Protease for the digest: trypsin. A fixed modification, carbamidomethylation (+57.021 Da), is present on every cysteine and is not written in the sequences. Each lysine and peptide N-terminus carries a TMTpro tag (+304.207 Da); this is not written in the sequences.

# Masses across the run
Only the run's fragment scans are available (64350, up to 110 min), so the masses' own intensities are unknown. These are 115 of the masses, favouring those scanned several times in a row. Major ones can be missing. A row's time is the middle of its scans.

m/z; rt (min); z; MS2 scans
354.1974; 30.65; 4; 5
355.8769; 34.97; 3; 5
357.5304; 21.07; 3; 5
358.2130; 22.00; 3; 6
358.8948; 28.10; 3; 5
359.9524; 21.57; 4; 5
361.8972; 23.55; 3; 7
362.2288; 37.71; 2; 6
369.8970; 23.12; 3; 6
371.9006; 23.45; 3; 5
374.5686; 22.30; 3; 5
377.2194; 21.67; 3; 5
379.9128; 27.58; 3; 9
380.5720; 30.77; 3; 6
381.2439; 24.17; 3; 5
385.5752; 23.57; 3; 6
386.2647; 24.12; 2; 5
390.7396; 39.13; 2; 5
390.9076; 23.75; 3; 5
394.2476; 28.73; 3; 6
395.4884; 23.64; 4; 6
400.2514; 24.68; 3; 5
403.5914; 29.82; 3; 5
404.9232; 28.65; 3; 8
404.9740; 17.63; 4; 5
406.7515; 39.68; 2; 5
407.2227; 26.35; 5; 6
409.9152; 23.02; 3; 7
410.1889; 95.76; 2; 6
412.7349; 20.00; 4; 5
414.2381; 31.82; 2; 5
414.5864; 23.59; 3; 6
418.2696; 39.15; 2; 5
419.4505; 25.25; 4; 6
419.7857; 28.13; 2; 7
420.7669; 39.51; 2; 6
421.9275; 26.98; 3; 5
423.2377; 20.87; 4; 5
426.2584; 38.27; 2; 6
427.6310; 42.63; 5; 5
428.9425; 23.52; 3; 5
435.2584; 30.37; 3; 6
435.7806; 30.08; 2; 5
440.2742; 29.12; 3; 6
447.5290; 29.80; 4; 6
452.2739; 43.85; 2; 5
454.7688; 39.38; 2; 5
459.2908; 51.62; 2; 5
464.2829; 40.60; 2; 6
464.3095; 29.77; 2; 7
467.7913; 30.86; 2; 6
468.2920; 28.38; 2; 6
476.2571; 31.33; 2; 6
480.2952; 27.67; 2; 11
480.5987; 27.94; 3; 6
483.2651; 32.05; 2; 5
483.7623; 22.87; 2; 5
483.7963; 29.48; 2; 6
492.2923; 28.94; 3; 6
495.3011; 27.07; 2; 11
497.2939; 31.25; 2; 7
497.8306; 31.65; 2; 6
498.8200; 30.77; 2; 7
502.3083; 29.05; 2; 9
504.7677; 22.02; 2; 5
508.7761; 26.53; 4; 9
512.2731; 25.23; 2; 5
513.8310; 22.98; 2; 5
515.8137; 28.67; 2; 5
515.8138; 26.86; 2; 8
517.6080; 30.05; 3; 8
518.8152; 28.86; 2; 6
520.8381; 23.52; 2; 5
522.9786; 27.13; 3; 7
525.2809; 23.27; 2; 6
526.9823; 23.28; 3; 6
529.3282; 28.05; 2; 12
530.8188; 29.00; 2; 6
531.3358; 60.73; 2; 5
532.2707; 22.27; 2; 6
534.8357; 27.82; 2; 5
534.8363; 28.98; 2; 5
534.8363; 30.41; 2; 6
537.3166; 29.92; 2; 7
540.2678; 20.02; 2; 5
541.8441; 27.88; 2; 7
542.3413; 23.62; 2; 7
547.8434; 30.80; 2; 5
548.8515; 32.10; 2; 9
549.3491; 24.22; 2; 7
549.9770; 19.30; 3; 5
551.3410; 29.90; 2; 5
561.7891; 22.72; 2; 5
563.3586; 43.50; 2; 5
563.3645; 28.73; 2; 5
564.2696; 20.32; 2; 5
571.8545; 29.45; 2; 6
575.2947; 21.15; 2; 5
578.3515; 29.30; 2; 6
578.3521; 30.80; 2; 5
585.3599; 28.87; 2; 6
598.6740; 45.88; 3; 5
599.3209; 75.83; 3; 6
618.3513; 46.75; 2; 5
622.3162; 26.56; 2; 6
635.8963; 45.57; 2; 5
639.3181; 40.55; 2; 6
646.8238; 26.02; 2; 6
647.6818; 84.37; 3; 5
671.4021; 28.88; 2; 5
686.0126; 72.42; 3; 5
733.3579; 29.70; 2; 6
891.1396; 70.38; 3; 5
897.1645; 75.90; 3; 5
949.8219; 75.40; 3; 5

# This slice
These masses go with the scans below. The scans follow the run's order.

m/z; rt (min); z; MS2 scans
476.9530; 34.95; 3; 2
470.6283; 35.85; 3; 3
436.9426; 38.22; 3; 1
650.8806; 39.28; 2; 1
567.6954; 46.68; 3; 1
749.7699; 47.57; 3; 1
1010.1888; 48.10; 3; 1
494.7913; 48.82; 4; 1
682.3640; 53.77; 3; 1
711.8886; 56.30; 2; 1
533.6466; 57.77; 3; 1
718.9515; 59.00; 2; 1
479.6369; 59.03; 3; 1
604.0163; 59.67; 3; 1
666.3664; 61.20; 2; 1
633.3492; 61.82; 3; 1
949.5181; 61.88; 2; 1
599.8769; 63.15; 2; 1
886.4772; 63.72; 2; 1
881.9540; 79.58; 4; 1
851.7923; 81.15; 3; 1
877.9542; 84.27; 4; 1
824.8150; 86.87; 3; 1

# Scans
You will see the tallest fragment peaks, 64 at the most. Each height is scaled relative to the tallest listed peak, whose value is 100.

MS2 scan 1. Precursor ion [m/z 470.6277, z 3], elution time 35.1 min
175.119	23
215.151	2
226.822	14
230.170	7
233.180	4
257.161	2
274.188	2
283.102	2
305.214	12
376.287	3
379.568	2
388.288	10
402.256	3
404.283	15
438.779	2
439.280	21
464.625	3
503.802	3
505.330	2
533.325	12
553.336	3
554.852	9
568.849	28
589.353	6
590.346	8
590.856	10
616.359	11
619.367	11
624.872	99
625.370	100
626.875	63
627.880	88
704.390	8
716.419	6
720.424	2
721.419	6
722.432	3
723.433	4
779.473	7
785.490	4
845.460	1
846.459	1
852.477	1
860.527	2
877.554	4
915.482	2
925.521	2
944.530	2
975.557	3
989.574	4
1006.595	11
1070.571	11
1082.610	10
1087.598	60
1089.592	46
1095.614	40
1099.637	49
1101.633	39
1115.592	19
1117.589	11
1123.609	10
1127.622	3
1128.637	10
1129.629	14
Annotation:
175.119 → y1 +R
274.188 → y2 +V
877.554 → y5 +GNK
439.280 → y5(2+)
1006.595 → y6 +E
503.802 → y6(2+)
404.283 → b1 +V
533.325 → b2 +E
590.346 → b3 +G
704.390 → b4 +N
568.849 → b5(2+) +K
257.161 → y2-NH3
402.256 → y4-NH3(2+)
860.527 → y5-NH3
989.574 → y6-NH3
376.287 → a1
505.330 → a2
464.625 → parent-H2O(3+)
305.214 → cleaved tag
What it could be:
* VEGNKVR (secure, 99%)

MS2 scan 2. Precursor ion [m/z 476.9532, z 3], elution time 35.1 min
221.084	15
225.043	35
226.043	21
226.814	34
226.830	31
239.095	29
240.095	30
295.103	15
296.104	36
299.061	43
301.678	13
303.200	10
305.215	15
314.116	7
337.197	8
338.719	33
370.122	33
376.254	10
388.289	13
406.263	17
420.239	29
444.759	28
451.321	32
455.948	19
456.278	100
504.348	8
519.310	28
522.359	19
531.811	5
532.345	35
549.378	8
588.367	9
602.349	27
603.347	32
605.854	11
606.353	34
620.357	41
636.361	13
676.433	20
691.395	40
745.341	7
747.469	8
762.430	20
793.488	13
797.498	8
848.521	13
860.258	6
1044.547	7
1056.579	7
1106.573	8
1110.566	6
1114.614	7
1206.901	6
Annotation: none made
What it could be: not identified

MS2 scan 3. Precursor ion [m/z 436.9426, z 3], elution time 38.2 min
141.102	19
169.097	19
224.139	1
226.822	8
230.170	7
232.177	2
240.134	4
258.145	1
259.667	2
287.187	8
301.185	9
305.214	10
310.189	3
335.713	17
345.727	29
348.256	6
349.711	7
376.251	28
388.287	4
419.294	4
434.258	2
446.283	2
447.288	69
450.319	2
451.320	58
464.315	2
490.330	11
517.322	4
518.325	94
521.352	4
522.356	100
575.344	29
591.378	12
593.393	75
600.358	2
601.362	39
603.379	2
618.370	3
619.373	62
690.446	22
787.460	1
Annotation:
451.320 → y1 +K
522.356 → y2 +A
593.393 → y3 +A
690.446 → y4 +P
345.727 → y4(2+)
376.251 → b1 +A
447.288 → b2 +A
518.325 → b3 +A
619.373 → b4 +T
787.460 → b6 +PA
601.362 → b4-H2O
348.256 → a1
419.294 → a2
490.330 → a3
591.378 → a4
141.102 → internal PA-CO
169.097 → internal PA
240.134 → internal PAA
305.214 → cleaved tag
What it could be:
* AAATPAAK (secure, 99%)

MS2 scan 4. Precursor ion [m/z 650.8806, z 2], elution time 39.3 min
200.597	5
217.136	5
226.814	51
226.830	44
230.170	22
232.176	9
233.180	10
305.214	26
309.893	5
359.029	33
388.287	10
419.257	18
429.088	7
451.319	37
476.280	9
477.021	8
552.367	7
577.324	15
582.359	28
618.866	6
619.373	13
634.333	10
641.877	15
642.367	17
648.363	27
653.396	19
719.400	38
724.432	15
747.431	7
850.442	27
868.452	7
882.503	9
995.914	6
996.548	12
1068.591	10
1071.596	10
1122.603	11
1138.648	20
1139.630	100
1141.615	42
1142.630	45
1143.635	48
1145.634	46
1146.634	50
Annotation:
451.319 → y1 +K
582.359 → y2 +M
653.396 → y3 +A
724.432 → y4 +A
882.503 → y6 +GT
419.257 → b1 +N
476.280 → b2 +G
577.324 → b3 +T
648.363 → b4 +A
719.400 → b5 +A
850.442 → b6 +M
641.877 → parent-H2O(2+)
642.367 → parent-NH3(2+)
305.214 → cleaved tag
What it could be:
* NGTAAMK (secure, 99%)

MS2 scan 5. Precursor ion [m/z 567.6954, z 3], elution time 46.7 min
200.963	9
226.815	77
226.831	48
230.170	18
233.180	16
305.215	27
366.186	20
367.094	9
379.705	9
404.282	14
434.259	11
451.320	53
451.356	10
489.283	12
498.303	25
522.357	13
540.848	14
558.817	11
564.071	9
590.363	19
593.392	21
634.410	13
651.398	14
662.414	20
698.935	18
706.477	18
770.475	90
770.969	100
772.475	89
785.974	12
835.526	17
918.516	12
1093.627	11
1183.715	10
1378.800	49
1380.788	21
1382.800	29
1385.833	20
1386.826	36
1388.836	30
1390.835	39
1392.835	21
Annotation:
451.320 → y1 +K
522.357 → y2 +A
593.392 → y3 +A
706.477 → y4 +L
835.526 → y5 +E
634.410 → y6(2+) +K
434.259 → b1 +E
498.303 → b3(2+) +KE
590.363 → b5(2+) +LA
305.215 → cleaved tag
What it could be:
* EKELAAK (probable, 95%)

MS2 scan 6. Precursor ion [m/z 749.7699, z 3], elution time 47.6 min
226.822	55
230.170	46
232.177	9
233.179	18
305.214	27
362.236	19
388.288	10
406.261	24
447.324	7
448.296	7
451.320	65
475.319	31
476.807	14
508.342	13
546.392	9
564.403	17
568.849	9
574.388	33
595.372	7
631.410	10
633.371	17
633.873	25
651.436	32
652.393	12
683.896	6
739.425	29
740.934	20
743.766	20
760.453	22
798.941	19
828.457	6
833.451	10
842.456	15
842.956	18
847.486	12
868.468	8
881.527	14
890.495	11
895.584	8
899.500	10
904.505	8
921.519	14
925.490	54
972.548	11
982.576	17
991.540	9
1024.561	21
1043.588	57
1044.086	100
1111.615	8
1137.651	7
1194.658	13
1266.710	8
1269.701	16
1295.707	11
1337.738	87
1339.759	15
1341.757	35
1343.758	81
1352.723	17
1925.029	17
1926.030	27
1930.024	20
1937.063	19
Annotation:
451.320 → y1 +K
564.403 → y2 +L
651.436 → y3 +S
881.527 → y5 +TE
982.576 → y6 +T
1111.615 → y7 +E
1295.707 → y9 +PS
1352.723 → y10 +G
921.519 → y12(2+) +GK
406.261 → b1 +T
895.584 → b3 +GK
448.296 → b3(2+)
476.807 → b4(2+) +G
568.849 → b6(2+) +PS
633.371 → b7(2+) +E
683.896 → b8(2+) +T
798.941 → b10(2+) +TE
842.456 → b11(2+) +S
546.392 → y2-H2O
833.451 → b11-H2O(2+)
743.766 → parent-H2O(3+)
305.214 → cleaved tag
633.873 → b7(2+) isotope
842.956 → b11(2+) isotope
What it could be:
* TGKGPSETTESLK (secure, 99%)

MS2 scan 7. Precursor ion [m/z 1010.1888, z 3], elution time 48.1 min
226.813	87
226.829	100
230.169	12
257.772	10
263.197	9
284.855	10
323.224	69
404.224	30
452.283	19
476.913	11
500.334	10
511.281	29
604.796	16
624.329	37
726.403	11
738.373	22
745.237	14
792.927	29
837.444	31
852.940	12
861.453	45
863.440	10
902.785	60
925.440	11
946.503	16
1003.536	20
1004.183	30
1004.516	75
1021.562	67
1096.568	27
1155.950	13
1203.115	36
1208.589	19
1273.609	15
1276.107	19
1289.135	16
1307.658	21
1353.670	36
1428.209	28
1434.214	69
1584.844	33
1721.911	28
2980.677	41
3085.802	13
Annotation: none made
What it could be: no confident match

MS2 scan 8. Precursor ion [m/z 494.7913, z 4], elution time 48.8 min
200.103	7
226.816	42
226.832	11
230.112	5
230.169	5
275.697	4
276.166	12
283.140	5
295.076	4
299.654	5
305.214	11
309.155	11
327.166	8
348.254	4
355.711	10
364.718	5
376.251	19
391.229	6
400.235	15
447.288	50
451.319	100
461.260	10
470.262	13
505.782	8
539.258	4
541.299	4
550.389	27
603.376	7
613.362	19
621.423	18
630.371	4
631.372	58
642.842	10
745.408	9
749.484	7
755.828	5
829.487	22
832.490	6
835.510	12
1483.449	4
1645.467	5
Annotation:
451.319 → y1 +K
550.389 → y2 +V
275.697 → y2(2+)
621.423 → y3 +A
749.484 → y5 +GA
376.251 → b1 +A
447.288 → b2 +A
631.372 → b4 +PS
613.362 → b4-H2O
348.254 → a1
603.376 → a4
200.103 → internal AQ
230.112 → internal AAS
327.166 → internal SPAA
305.214 → cleaved tag
What it could be:
* AAPSPAASAAQGAAVK (probable, 90%)

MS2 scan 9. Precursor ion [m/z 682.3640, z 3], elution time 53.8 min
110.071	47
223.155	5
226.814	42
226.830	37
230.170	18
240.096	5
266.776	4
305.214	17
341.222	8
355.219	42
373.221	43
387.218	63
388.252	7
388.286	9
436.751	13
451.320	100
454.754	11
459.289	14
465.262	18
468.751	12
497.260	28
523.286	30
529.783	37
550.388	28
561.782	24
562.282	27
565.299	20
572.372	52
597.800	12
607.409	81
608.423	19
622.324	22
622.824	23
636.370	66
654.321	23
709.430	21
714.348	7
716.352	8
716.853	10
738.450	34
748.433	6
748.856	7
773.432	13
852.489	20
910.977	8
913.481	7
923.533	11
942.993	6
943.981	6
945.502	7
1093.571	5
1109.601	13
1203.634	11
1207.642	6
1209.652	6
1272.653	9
Annotation:
451.320 → y1 +K
550.388 → y2 +V
607.409 → y3 +G
738.450 → y4 +M
852.489 → y5 +N
923.533 → y6 +A
1109.601 → y8 +GE
1272.653 → y9 +Y
523.286 → b2 +M[+15.9949]A
636.370 → b3 +L
773.432 → b4 +H
387.218 → b4(2+)
468.751 → b5(2+) +Y
497.260 → b6(2+) +G
561.782 → b7(2+) +E
654.321 → b9(2+) +AN
459.289 → b2-CH4SO
572.372 → b3-CH4SO
709.430 → b4-CH4SO
110.071 → H immonium
305.214 → cleaved tag
562.282 → b7(2+) isotope
What it could be:
* M[+15.9949]ALHYGEANMGVK (secure, 99%)

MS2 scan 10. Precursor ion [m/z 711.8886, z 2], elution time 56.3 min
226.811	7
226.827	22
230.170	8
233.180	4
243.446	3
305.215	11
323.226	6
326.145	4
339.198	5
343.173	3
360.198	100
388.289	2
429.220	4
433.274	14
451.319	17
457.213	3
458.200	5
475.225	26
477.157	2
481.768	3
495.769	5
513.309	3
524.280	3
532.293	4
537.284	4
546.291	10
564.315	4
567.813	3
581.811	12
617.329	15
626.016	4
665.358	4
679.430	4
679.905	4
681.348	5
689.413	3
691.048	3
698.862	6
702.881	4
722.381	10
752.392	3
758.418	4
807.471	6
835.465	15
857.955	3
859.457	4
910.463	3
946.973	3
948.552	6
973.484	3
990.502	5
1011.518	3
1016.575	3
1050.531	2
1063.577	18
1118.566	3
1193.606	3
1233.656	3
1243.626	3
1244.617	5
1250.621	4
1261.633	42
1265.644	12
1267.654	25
Annotation:
360.198 → y3 +GQR
475.225 → y4 +N[+0.9840]
758.418 → y7 +GLL
859.457 → y8 +T
990.502 → y9 +M
433.274 → b1 +Q
564.315 → b2 +M
665.358 → b3 +T
722.381 → b4 +G
835.465 → b5 +L
948.552 → b6 +L
1063.577 → b7 +N[+0.9840]
343.173 → y3-NH3
457.213 → y4-H2O
458.200 → y4-NH3
973.484 → y9-NH3
807.471 → a5
702.881 → parent-H2O(2+)
305.215 → cleaved tag
What it could be:
* QMTGLLN[+0.9840]GQR (secure, 99%)

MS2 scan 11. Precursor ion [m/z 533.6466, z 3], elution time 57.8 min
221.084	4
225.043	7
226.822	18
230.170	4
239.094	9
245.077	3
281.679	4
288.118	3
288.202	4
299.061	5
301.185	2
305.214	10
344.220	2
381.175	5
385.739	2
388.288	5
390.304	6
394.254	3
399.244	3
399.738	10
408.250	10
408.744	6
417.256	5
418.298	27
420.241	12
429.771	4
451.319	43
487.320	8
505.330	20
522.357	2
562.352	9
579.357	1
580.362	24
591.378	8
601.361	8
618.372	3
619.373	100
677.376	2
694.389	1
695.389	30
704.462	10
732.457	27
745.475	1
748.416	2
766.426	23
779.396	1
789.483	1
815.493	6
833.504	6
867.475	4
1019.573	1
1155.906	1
Annotation:
451.319 → y1 +K
580.362 → y2 +E
695.389 → y3 +D
766.426 → y4 +A
867.475 → y5 +T
418.298 → b1 +I
505.330 → b2 +S
619.373 → b3 +N
732.457 → b4 +L
833.504 → b5 +T
1019.573 → b7 +AD
562.352 → y2-H2O
281.679 → y2-H2O(2+)
677.376 → y3-H2O
748.416 → y4-H2O
487.320 → b2-H2O
601.361 → b3-H2O
815.493 → b5-H2O
390.304 → a1
591.378 → a3
704.462 → a4
245.077 → internal DE
288.118 → internal TAD
305.214 → cleaved tag
What it could be:
* ISNLTADEK (secure, 99%)

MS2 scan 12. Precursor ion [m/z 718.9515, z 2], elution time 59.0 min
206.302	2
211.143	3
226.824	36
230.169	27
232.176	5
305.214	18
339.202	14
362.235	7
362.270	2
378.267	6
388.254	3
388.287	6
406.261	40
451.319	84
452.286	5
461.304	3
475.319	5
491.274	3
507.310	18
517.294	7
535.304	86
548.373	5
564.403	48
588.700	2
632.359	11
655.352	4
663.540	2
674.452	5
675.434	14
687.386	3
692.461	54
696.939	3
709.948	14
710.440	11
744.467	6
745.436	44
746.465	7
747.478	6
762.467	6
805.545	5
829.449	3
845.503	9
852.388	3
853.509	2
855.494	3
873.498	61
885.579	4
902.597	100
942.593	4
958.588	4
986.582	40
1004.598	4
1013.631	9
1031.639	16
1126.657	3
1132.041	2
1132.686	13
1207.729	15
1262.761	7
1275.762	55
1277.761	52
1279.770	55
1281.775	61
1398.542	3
Annotation:
451.319 → y1 +K
564.403 → y2 +I
692.461 → y3 +Q
805.545 → y4 +I
902.597 → y5 +P
1031.639 → y6 +E
406.261 → b1 +T
535.304 → b2 +E
632.359 → b3 +P
745.436 → b4 +I
873.498 → b5 +Q
986.582 → b6 +I
674.452 → y3-H2O
675.434 → y3-NH3
885.579 → y5-NH3
1013.631 → y6-H2O
517.294 → b2-H2O
855.494 → b5-H2O
378.267 → a1
507.310 → a2
845.503 → a5
958.588 → a6
709.948 → parent-H2O(2+)
710.440 → parent-NH3(2+)
211.143 → internal PI
339.202 → internal PIQ
452.286 → internal PIQI
305.214 → cleaved tag
What it could be:
* TEPIQIK (secure, 99%)

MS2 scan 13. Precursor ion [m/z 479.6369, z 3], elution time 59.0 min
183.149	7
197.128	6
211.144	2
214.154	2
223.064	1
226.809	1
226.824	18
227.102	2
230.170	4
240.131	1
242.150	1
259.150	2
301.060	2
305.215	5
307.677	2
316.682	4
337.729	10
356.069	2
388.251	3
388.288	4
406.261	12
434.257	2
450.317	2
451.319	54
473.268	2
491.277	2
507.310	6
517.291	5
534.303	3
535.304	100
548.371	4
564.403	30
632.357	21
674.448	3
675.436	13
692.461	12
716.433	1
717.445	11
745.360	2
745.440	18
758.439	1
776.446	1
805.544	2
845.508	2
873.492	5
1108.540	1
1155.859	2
Same neutral mass as scan 12, at another charge and at about the same time. Recurring here: scan 12's b2, b3, b4, b5, y1, y2, y3 and y4.
Annotation:
451.319 → y1 +K
564.403 → y2 +I
692.461 → y3 +Q
805.544 → y4 +I
406.261 → b1 +T
535.304 → b2 +E
632.357 → b3 +P
745.440 → b4 +I
873.492 → b5 +Q
674.448 → y3-H2O
675.436 → y3-NH3
517.291 → b2-H2O
507.310 → a2
717.445 → a4
845.508 → a5
183.149 → internal PI-CO
211.144 → internal PI
214.154 → internal IQ-CO
227.102 → internal EP
242.150 → internal IQ
305.215 → cleaved tag
What it could be:
* TEPIQIK (secure, 99%)

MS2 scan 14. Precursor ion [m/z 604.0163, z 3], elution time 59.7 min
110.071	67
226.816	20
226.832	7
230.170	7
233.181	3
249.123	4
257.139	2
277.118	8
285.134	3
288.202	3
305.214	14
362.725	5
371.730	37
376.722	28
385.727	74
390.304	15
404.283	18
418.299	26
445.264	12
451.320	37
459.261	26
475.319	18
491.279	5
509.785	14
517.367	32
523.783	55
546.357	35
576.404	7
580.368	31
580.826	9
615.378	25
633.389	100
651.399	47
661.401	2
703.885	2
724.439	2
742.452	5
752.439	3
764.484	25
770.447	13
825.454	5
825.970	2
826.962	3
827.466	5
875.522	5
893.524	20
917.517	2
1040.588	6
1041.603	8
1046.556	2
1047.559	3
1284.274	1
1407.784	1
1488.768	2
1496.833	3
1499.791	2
Annotation:
451.320 → y1 +K
580.368 → y2 +E
651.399 → y3 +A
764.484 → y4 +L
893.524 → y5 +E
1040.588 → y6 +F
703.885 → y10(2+)
404.283 → b1 +V
475.319 → b2 +A
546.357 → b3 +A
633.389 → b4 +S
770.447 → b5 +H
385.727 → b5(2+)
917.517 → b6 +F
459.261 → b6(2+)
1046.556 → b7 +E
523.783 → b7(2+)
875.522 → y5-H2O
615.378 → b4-H2O
752.439 → b5-H2O
376.722 → b5-H2O(2+)
742.452 → a5
249.123 → internal FE-CO
257.139 → internal HF-CO
277.118 → internal FE
285.134 → internal HF
110.071 → H immonium
305.214 → cleaved tag
What it could be:
* VAASHFELAEK (secure, 99%)

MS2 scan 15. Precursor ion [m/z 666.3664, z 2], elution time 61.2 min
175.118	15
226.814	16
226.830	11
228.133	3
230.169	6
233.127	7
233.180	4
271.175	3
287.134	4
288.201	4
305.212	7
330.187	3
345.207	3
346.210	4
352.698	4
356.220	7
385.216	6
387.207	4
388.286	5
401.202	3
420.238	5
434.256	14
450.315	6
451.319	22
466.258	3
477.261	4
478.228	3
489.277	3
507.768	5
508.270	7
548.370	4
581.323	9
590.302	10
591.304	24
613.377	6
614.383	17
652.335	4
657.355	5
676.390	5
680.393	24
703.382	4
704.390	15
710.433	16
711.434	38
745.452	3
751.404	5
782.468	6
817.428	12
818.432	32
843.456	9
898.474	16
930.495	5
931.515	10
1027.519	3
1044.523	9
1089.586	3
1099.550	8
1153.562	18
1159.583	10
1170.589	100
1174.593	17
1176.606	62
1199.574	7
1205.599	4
Annotation:
175.118 → y1 +R
288.201 → y2 +L
489.277 → y4 +SN
652.335 → y5 +Y
751.404 → y6 +V
898.474 → y7 +F
434.256 → b1 +E
581.323 → b2 +F
680.393 → b3 +V
843.456 → b4 +Y
930.495 → b5 +S
1044.523 → b6 +N
271.175 → y2-NH3
385.216 → y3-NH3
657.355 → parent-H2O(2+)
305.212 → cleaved tag
What it could be:
* EFVYSNLR (secure, 99%)
Further peaks fit a co-eluting peptide: DGNLNLTGQAPYK/3 at m/z 667.04, with y1 451.319, b2 477.261, b3 591.304, y2 614.383, b4 704.390, y3 711.434, y4 782.468, b5 818.432, b6 931.515, b8 1089.586

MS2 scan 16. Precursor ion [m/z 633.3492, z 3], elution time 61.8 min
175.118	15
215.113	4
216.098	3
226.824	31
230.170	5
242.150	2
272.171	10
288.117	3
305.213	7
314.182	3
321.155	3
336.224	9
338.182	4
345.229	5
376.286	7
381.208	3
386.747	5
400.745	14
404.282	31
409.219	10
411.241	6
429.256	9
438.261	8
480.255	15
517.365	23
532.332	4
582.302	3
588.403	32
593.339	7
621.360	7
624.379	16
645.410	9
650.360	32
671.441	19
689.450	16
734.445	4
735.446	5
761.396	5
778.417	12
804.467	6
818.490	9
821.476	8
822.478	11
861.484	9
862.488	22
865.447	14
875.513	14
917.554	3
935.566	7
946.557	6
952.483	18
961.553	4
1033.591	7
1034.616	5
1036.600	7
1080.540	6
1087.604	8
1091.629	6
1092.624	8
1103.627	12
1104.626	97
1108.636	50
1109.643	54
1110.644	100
Annotation:
175.118 → y1 +R
338.182 → y2 +Y
409.219 → y3 +A
480.255 → y4 +A
593.339 → y5 +L
650.360 → y6 +G
778.417 → y7 +Q
865.447 → y8 +S
952.483 → y9 +S
1080.540 → y11 +GA
404.282 → b1 +V
517.365 → b2 +L
588.403 → b3 +A
689.450 → b4 +T
818.490 → b5 +E
875.513 → b6 +G
946.557 → b7 +A
1033.591 → b8 +S
321.155 → y2-NH3
761.396 → y7-NH3
671.441 → b4-H2O
376.286 → a1
216.098 → internal GAS
242.150 → internal GLA
288.117 → internal TEG
305.213 → cleaved tag
What it could be:
* VLATEGASSQGLAAYR (secure, 99%)

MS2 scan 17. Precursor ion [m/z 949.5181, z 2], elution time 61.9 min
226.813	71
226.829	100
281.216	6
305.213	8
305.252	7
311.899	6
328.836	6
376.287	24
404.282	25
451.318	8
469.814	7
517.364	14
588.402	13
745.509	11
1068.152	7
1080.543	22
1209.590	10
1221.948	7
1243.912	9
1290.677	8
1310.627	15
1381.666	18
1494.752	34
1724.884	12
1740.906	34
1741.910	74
Same neutral mass as scan 16, in a different charge state and at about the same time. Shared peaks include that scan's b1, b2, b3 and y11.
Annotation:
1080.543 → y11
1209.590 → y12 +E
1310.627 → y13 +T
1381.666 → y14 +A
1494.752 → y15 +L
404.282 → b1 +V
517.364 → b2 +L
588.402 → b3 +A
376.287 → a1
305.213 → cleaved tag
What it could be:
* VLATEGASSQGLAAYR (probable, 90%)

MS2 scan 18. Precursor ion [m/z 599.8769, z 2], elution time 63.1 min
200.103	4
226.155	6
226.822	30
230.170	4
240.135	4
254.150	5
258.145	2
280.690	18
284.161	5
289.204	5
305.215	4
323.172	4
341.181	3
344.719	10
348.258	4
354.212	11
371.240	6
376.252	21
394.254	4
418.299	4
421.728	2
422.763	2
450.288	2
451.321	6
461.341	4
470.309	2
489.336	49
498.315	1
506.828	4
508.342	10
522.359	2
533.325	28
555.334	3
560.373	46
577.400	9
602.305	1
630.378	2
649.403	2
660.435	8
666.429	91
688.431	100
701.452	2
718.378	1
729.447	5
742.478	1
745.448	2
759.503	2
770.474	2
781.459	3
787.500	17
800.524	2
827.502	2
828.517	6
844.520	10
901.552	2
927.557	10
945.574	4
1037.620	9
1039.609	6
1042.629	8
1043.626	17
Annotation:
371.240 → y3 +PVR
470.309 → y4 +V
666.429 → y6 +PV
781.459 → y7 +D
418.299 → b1 +L
533.325 → b2 +D
630.378 → b3 +P
729.447 → b4 +V
828.517 → b5 +V
354.212 → y3-NH3
649.403 → y6-NH3
701.452 → a4
800.524 → a5
305.215 → cleaved tag
What it could be:
* LDPVVPVR (secure, 99%)

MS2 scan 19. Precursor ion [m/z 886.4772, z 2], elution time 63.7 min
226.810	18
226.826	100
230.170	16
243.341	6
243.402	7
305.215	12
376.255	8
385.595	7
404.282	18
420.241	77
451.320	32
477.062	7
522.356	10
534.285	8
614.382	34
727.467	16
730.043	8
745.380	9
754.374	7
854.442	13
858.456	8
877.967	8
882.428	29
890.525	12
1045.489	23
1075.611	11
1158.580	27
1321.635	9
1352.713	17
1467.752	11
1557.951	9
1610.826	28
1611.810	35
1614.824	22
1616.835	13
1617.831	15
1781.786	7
Annotation:
451.320 → y1 +K
614.382 → y2 +Y
727.467 → y3 +L
890.525 → y4 +Y
1075.611 → y6 +GQ
1352.713 → y8 +NY
420.241 → b1 +N[+0.9840]
534.285 → b2 +N
754.374 → b4 +YG
882.428 → b5 +Q
1045.489 → b6 +Y
1158.580 → b7 +L
1321.635 → b8 +Y
877.967 → parent-NH3(2+)
305.215 → cleaved tag
What it could be:
* N[+0.9840]NYGQYLYK (secure, 99%)

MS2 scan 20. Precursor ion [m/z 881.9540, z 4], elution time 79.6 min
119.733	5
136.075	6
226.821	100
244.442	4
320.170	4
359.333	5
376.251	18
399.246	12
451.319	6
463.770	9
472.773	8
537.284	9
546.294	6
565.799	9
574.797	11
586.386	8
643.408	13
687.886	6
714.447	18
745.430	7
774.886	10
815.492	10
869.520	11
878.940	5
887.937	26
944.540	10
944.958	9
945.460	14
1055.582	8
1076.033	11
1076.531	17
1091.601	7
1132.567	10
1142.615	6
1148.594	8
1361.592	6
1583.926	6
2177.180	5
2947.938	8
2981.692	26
Annotation:
869.520 → y9
1055.582 → y11 +GE
1142.615 → y12 +S
774.886 → y16(2+)
887.937 → y18(2+) +PE
944.958 → y19(2+) +N
1076.033 → y21(2+) +YV
1132.567 → y22(2+) +I
376.251 → b1 +A
586.386 → b3 +PL
643.408 → b4 +G
714.447 → b5 +A
815.492 → b6 +T
944.540 → b7 +E
1148.594 → b9 +M[+15.9949]G
878.940 → y18-H2O(2+)
136.075 → Y immonium
945.460 → y19(2+) isotope
1076.531 → y21(2+) isotope
What it could be:
* APLGATEM[+15.9949]GLIYVNPEGPDHSGEPLSAAAAIR (probable, 90%)

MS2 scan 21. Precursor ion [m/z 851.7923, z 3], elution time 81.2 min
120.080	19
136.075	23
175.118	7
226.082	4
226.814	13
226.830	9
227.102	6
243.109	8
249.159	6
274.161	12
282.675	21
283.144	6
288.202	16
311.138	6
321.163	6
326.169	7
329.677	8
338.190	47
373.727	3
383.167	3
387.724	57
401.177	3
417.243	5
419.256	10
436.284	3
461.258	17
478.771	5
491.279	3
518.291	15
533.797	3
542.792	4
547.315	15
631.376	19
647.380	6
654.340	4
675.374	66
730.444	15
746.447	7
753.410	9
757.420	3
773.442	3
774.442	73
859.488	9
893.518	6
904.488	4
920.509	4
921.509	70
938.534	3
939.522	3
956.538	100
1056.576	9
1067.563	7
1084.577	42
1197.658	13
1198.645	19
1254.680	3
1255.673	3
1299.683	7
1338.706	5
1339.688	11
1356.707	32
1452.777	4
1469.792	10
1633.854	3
Annotation:
175.118 → y1 +R
288.202 → y2 +I
417.243 → y3 +E
518.291 → y4 +T
631.376 → y5 +L
730.444 → y6 +V
859.488 → y7 +E
956.538 → y8 +P
478.771 → y8(2+)
1198.645 → y10 +NQ
1299.683 → y11 +T
1356.707 → y12 +G
419.256 → b1 +N
547.315 → b2 +Q
675.374 → b3 +Q
774.442 → b4 +V
921.509 → b5 +F
1084.577 → b6 +Y
1197.658 → b7 +I
1254.680 → b8 +G
938.534 → y8-H2O
533.797 → y9-H2O(2+)
1339.688 → y12-NH3
1452.777 → y13-NH3
757.420 → b4-NH3
904.488 → b5-NH3
1338.706 → b9-NH3
647.380 → a3
746.447 → a4
893.518 → a5
1056.576 → a6
227.102 → internal PE
243.109 → internal NQ
283.144 → internal FY-CO
311.138 → internal FY
326.169 → internal PEV
401.177 → internal GTNQ
120.080 → F immonium
136.075 → Y immonium
1255.673 → b8 isotope
What it could be:
* NQQVFYIGTNQPEVLTEIR (secure, 99%)

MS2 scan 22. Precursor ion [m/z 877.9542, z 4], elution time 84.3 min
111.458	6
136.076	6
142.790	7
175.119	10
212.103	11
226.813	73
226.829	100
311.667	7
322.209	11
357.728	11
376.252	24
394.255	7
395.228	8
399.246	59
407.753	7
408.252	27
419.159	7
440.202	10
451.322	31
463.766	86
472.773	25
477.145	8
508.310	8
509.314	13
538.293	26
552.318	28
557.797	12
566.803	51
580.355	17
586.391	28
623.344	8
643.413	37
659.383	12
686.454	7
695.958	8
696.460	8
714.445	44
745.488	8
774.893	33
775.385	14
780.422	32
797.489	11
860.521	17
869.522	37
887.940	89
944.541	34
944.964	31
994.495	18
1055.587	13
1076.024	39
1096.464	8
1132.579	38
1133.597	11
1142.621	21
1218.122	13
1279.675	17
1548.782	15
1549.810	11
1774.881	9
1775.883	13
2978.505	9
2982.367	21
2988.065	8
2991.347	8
Against scan 20, the neutral mass is about 16.00 Da lighter. The peaks in common include that scan's b7, y9, y11, y12, y16(2+), y18(2+), y19(2+) and y21(2+).
Annotation:
175.119 → y1 +R
659.383 → y7
869.522 → y9 +PL
1055.587 → y11 +GE
1142.621 → y12 +S
1279.675 → y13 +H
1548.782 → y16 +GPD
774.893 → y16(2+)
1774.881 → y18 +PE
887.940 → y18(2+)
944.964 → y19(2+) +N
994.495 → y20(2+) +V
1076.024 → y21(2+) +Y
376.252 → b1 +A
586.391 → b3 +PL
643.413 → b4 +G
714.445 → b5 +A
944.541 → b7 +TE
797.489 → b6-H2O
686.454 → a5
419.159 → internal TEMG
136.076 → Y immonium
1775.883 → y18 isotope
What it could be:
* APLGATEMGLIYVNPEGPDHSGEPLSAAAAIR (secure, 99%)

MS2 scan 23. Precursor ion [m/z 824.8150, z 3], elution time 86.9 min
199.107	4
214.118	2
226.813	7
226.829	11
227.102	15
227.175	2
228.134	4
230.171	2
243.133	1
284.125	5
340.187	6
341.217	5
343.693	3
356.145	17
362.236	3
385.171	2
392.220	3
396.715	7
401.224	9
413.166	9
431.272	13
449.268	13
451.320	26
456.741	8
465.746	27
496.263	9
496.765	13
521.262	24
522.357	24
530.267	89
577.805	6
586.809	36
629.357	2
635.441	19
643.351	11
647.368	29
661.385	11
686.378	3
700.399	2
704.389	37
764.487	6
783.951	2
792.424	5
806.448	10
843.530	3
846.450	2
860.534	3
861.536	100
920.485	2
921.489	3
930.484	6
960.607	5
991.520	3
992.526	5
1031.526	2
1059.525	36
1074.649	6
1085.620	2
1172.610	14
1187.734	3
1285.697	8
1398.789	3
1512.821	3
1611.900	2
Annotation:
451.320 → y1 +K
522.357 → y2 +A
635.441 → y3 +L
764.487 → y4 +E
861.536 → y5 +P
431.272 → y5(2+)
960.607 → y6 +V
1074.649 → y7 +N
1187.734 → y8 +I
362.236 → b1 +G
449.268 → b2 +S
647.368 → b4 +PT
704.389 → b5 +G
930.484 → b7 +PE
1059.525 → b8 +E
1172.610 → b9 +I
1285.697 → b10 +L
1398.789 → b11 +I
1512.821 → b12 +N
1611.900 → b13 +V
843.530 → y5-H2O
629.357 → b4-H2O
686.378 → b5-H2O
1031.526 → a8
199.107 → internal PT
214.118 → internal NV
227.102 → internal PE
227.175 → internal IL
228.134 → internal IN
243.133 → internal EI
284.125 → internal GPE
340.187 → internal PEL
341.217 → internal LIN
356.145 → internal PEE
385.171 → internal TGPE
413.166 → internal GPEE
What it could be:
* GSPTGPEEILINVPELAK (secure, 99%)

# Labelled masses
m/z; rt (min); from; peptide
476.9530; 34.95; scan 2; not assigned
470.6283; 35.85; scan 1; VEGNKVR
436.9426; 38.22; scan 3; AAATPAAK
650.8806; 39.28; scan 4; NGTAAMK
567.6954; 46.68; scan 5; EKELAAK
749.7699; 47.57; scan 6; TGKGPSETTESLK
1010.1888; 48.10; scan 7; not assigned
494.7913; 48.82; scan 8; AAPSPAASAAQGAAVK
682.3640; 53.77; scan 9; M[+15.9949]ALHYGEANMGVK
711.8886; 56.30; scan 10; QMTGLLN[+0.9840]GQR
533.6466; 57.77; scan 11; ISNLTADEK
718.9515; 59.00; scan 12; TEPIQIK
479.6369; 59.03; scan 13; TEPIQIK
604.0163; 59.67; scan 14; VAASHFELAEK
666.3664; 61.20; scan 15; EFVYSNLR
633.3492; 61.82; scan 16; VLATEGASSQGLAAYR
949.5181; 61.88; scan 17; VLATEGASSQGLAAYR
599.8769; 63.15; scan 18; LDPVVPVR
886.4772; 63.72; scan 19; N[+0.9840]NYGQYLYK
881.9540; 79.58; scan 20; APLGATEM[+15.9949]GLIYVNPEGPDHSGEPLSAAAAIR
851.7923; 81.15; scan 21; NQQVFYIGTNQPEVLTEIR
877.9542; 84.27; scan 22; APLGATEMGLIYVNPEGPDHSGEPLSAAAAIR
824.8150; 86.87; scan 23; GSPTGPEEILINVPELAK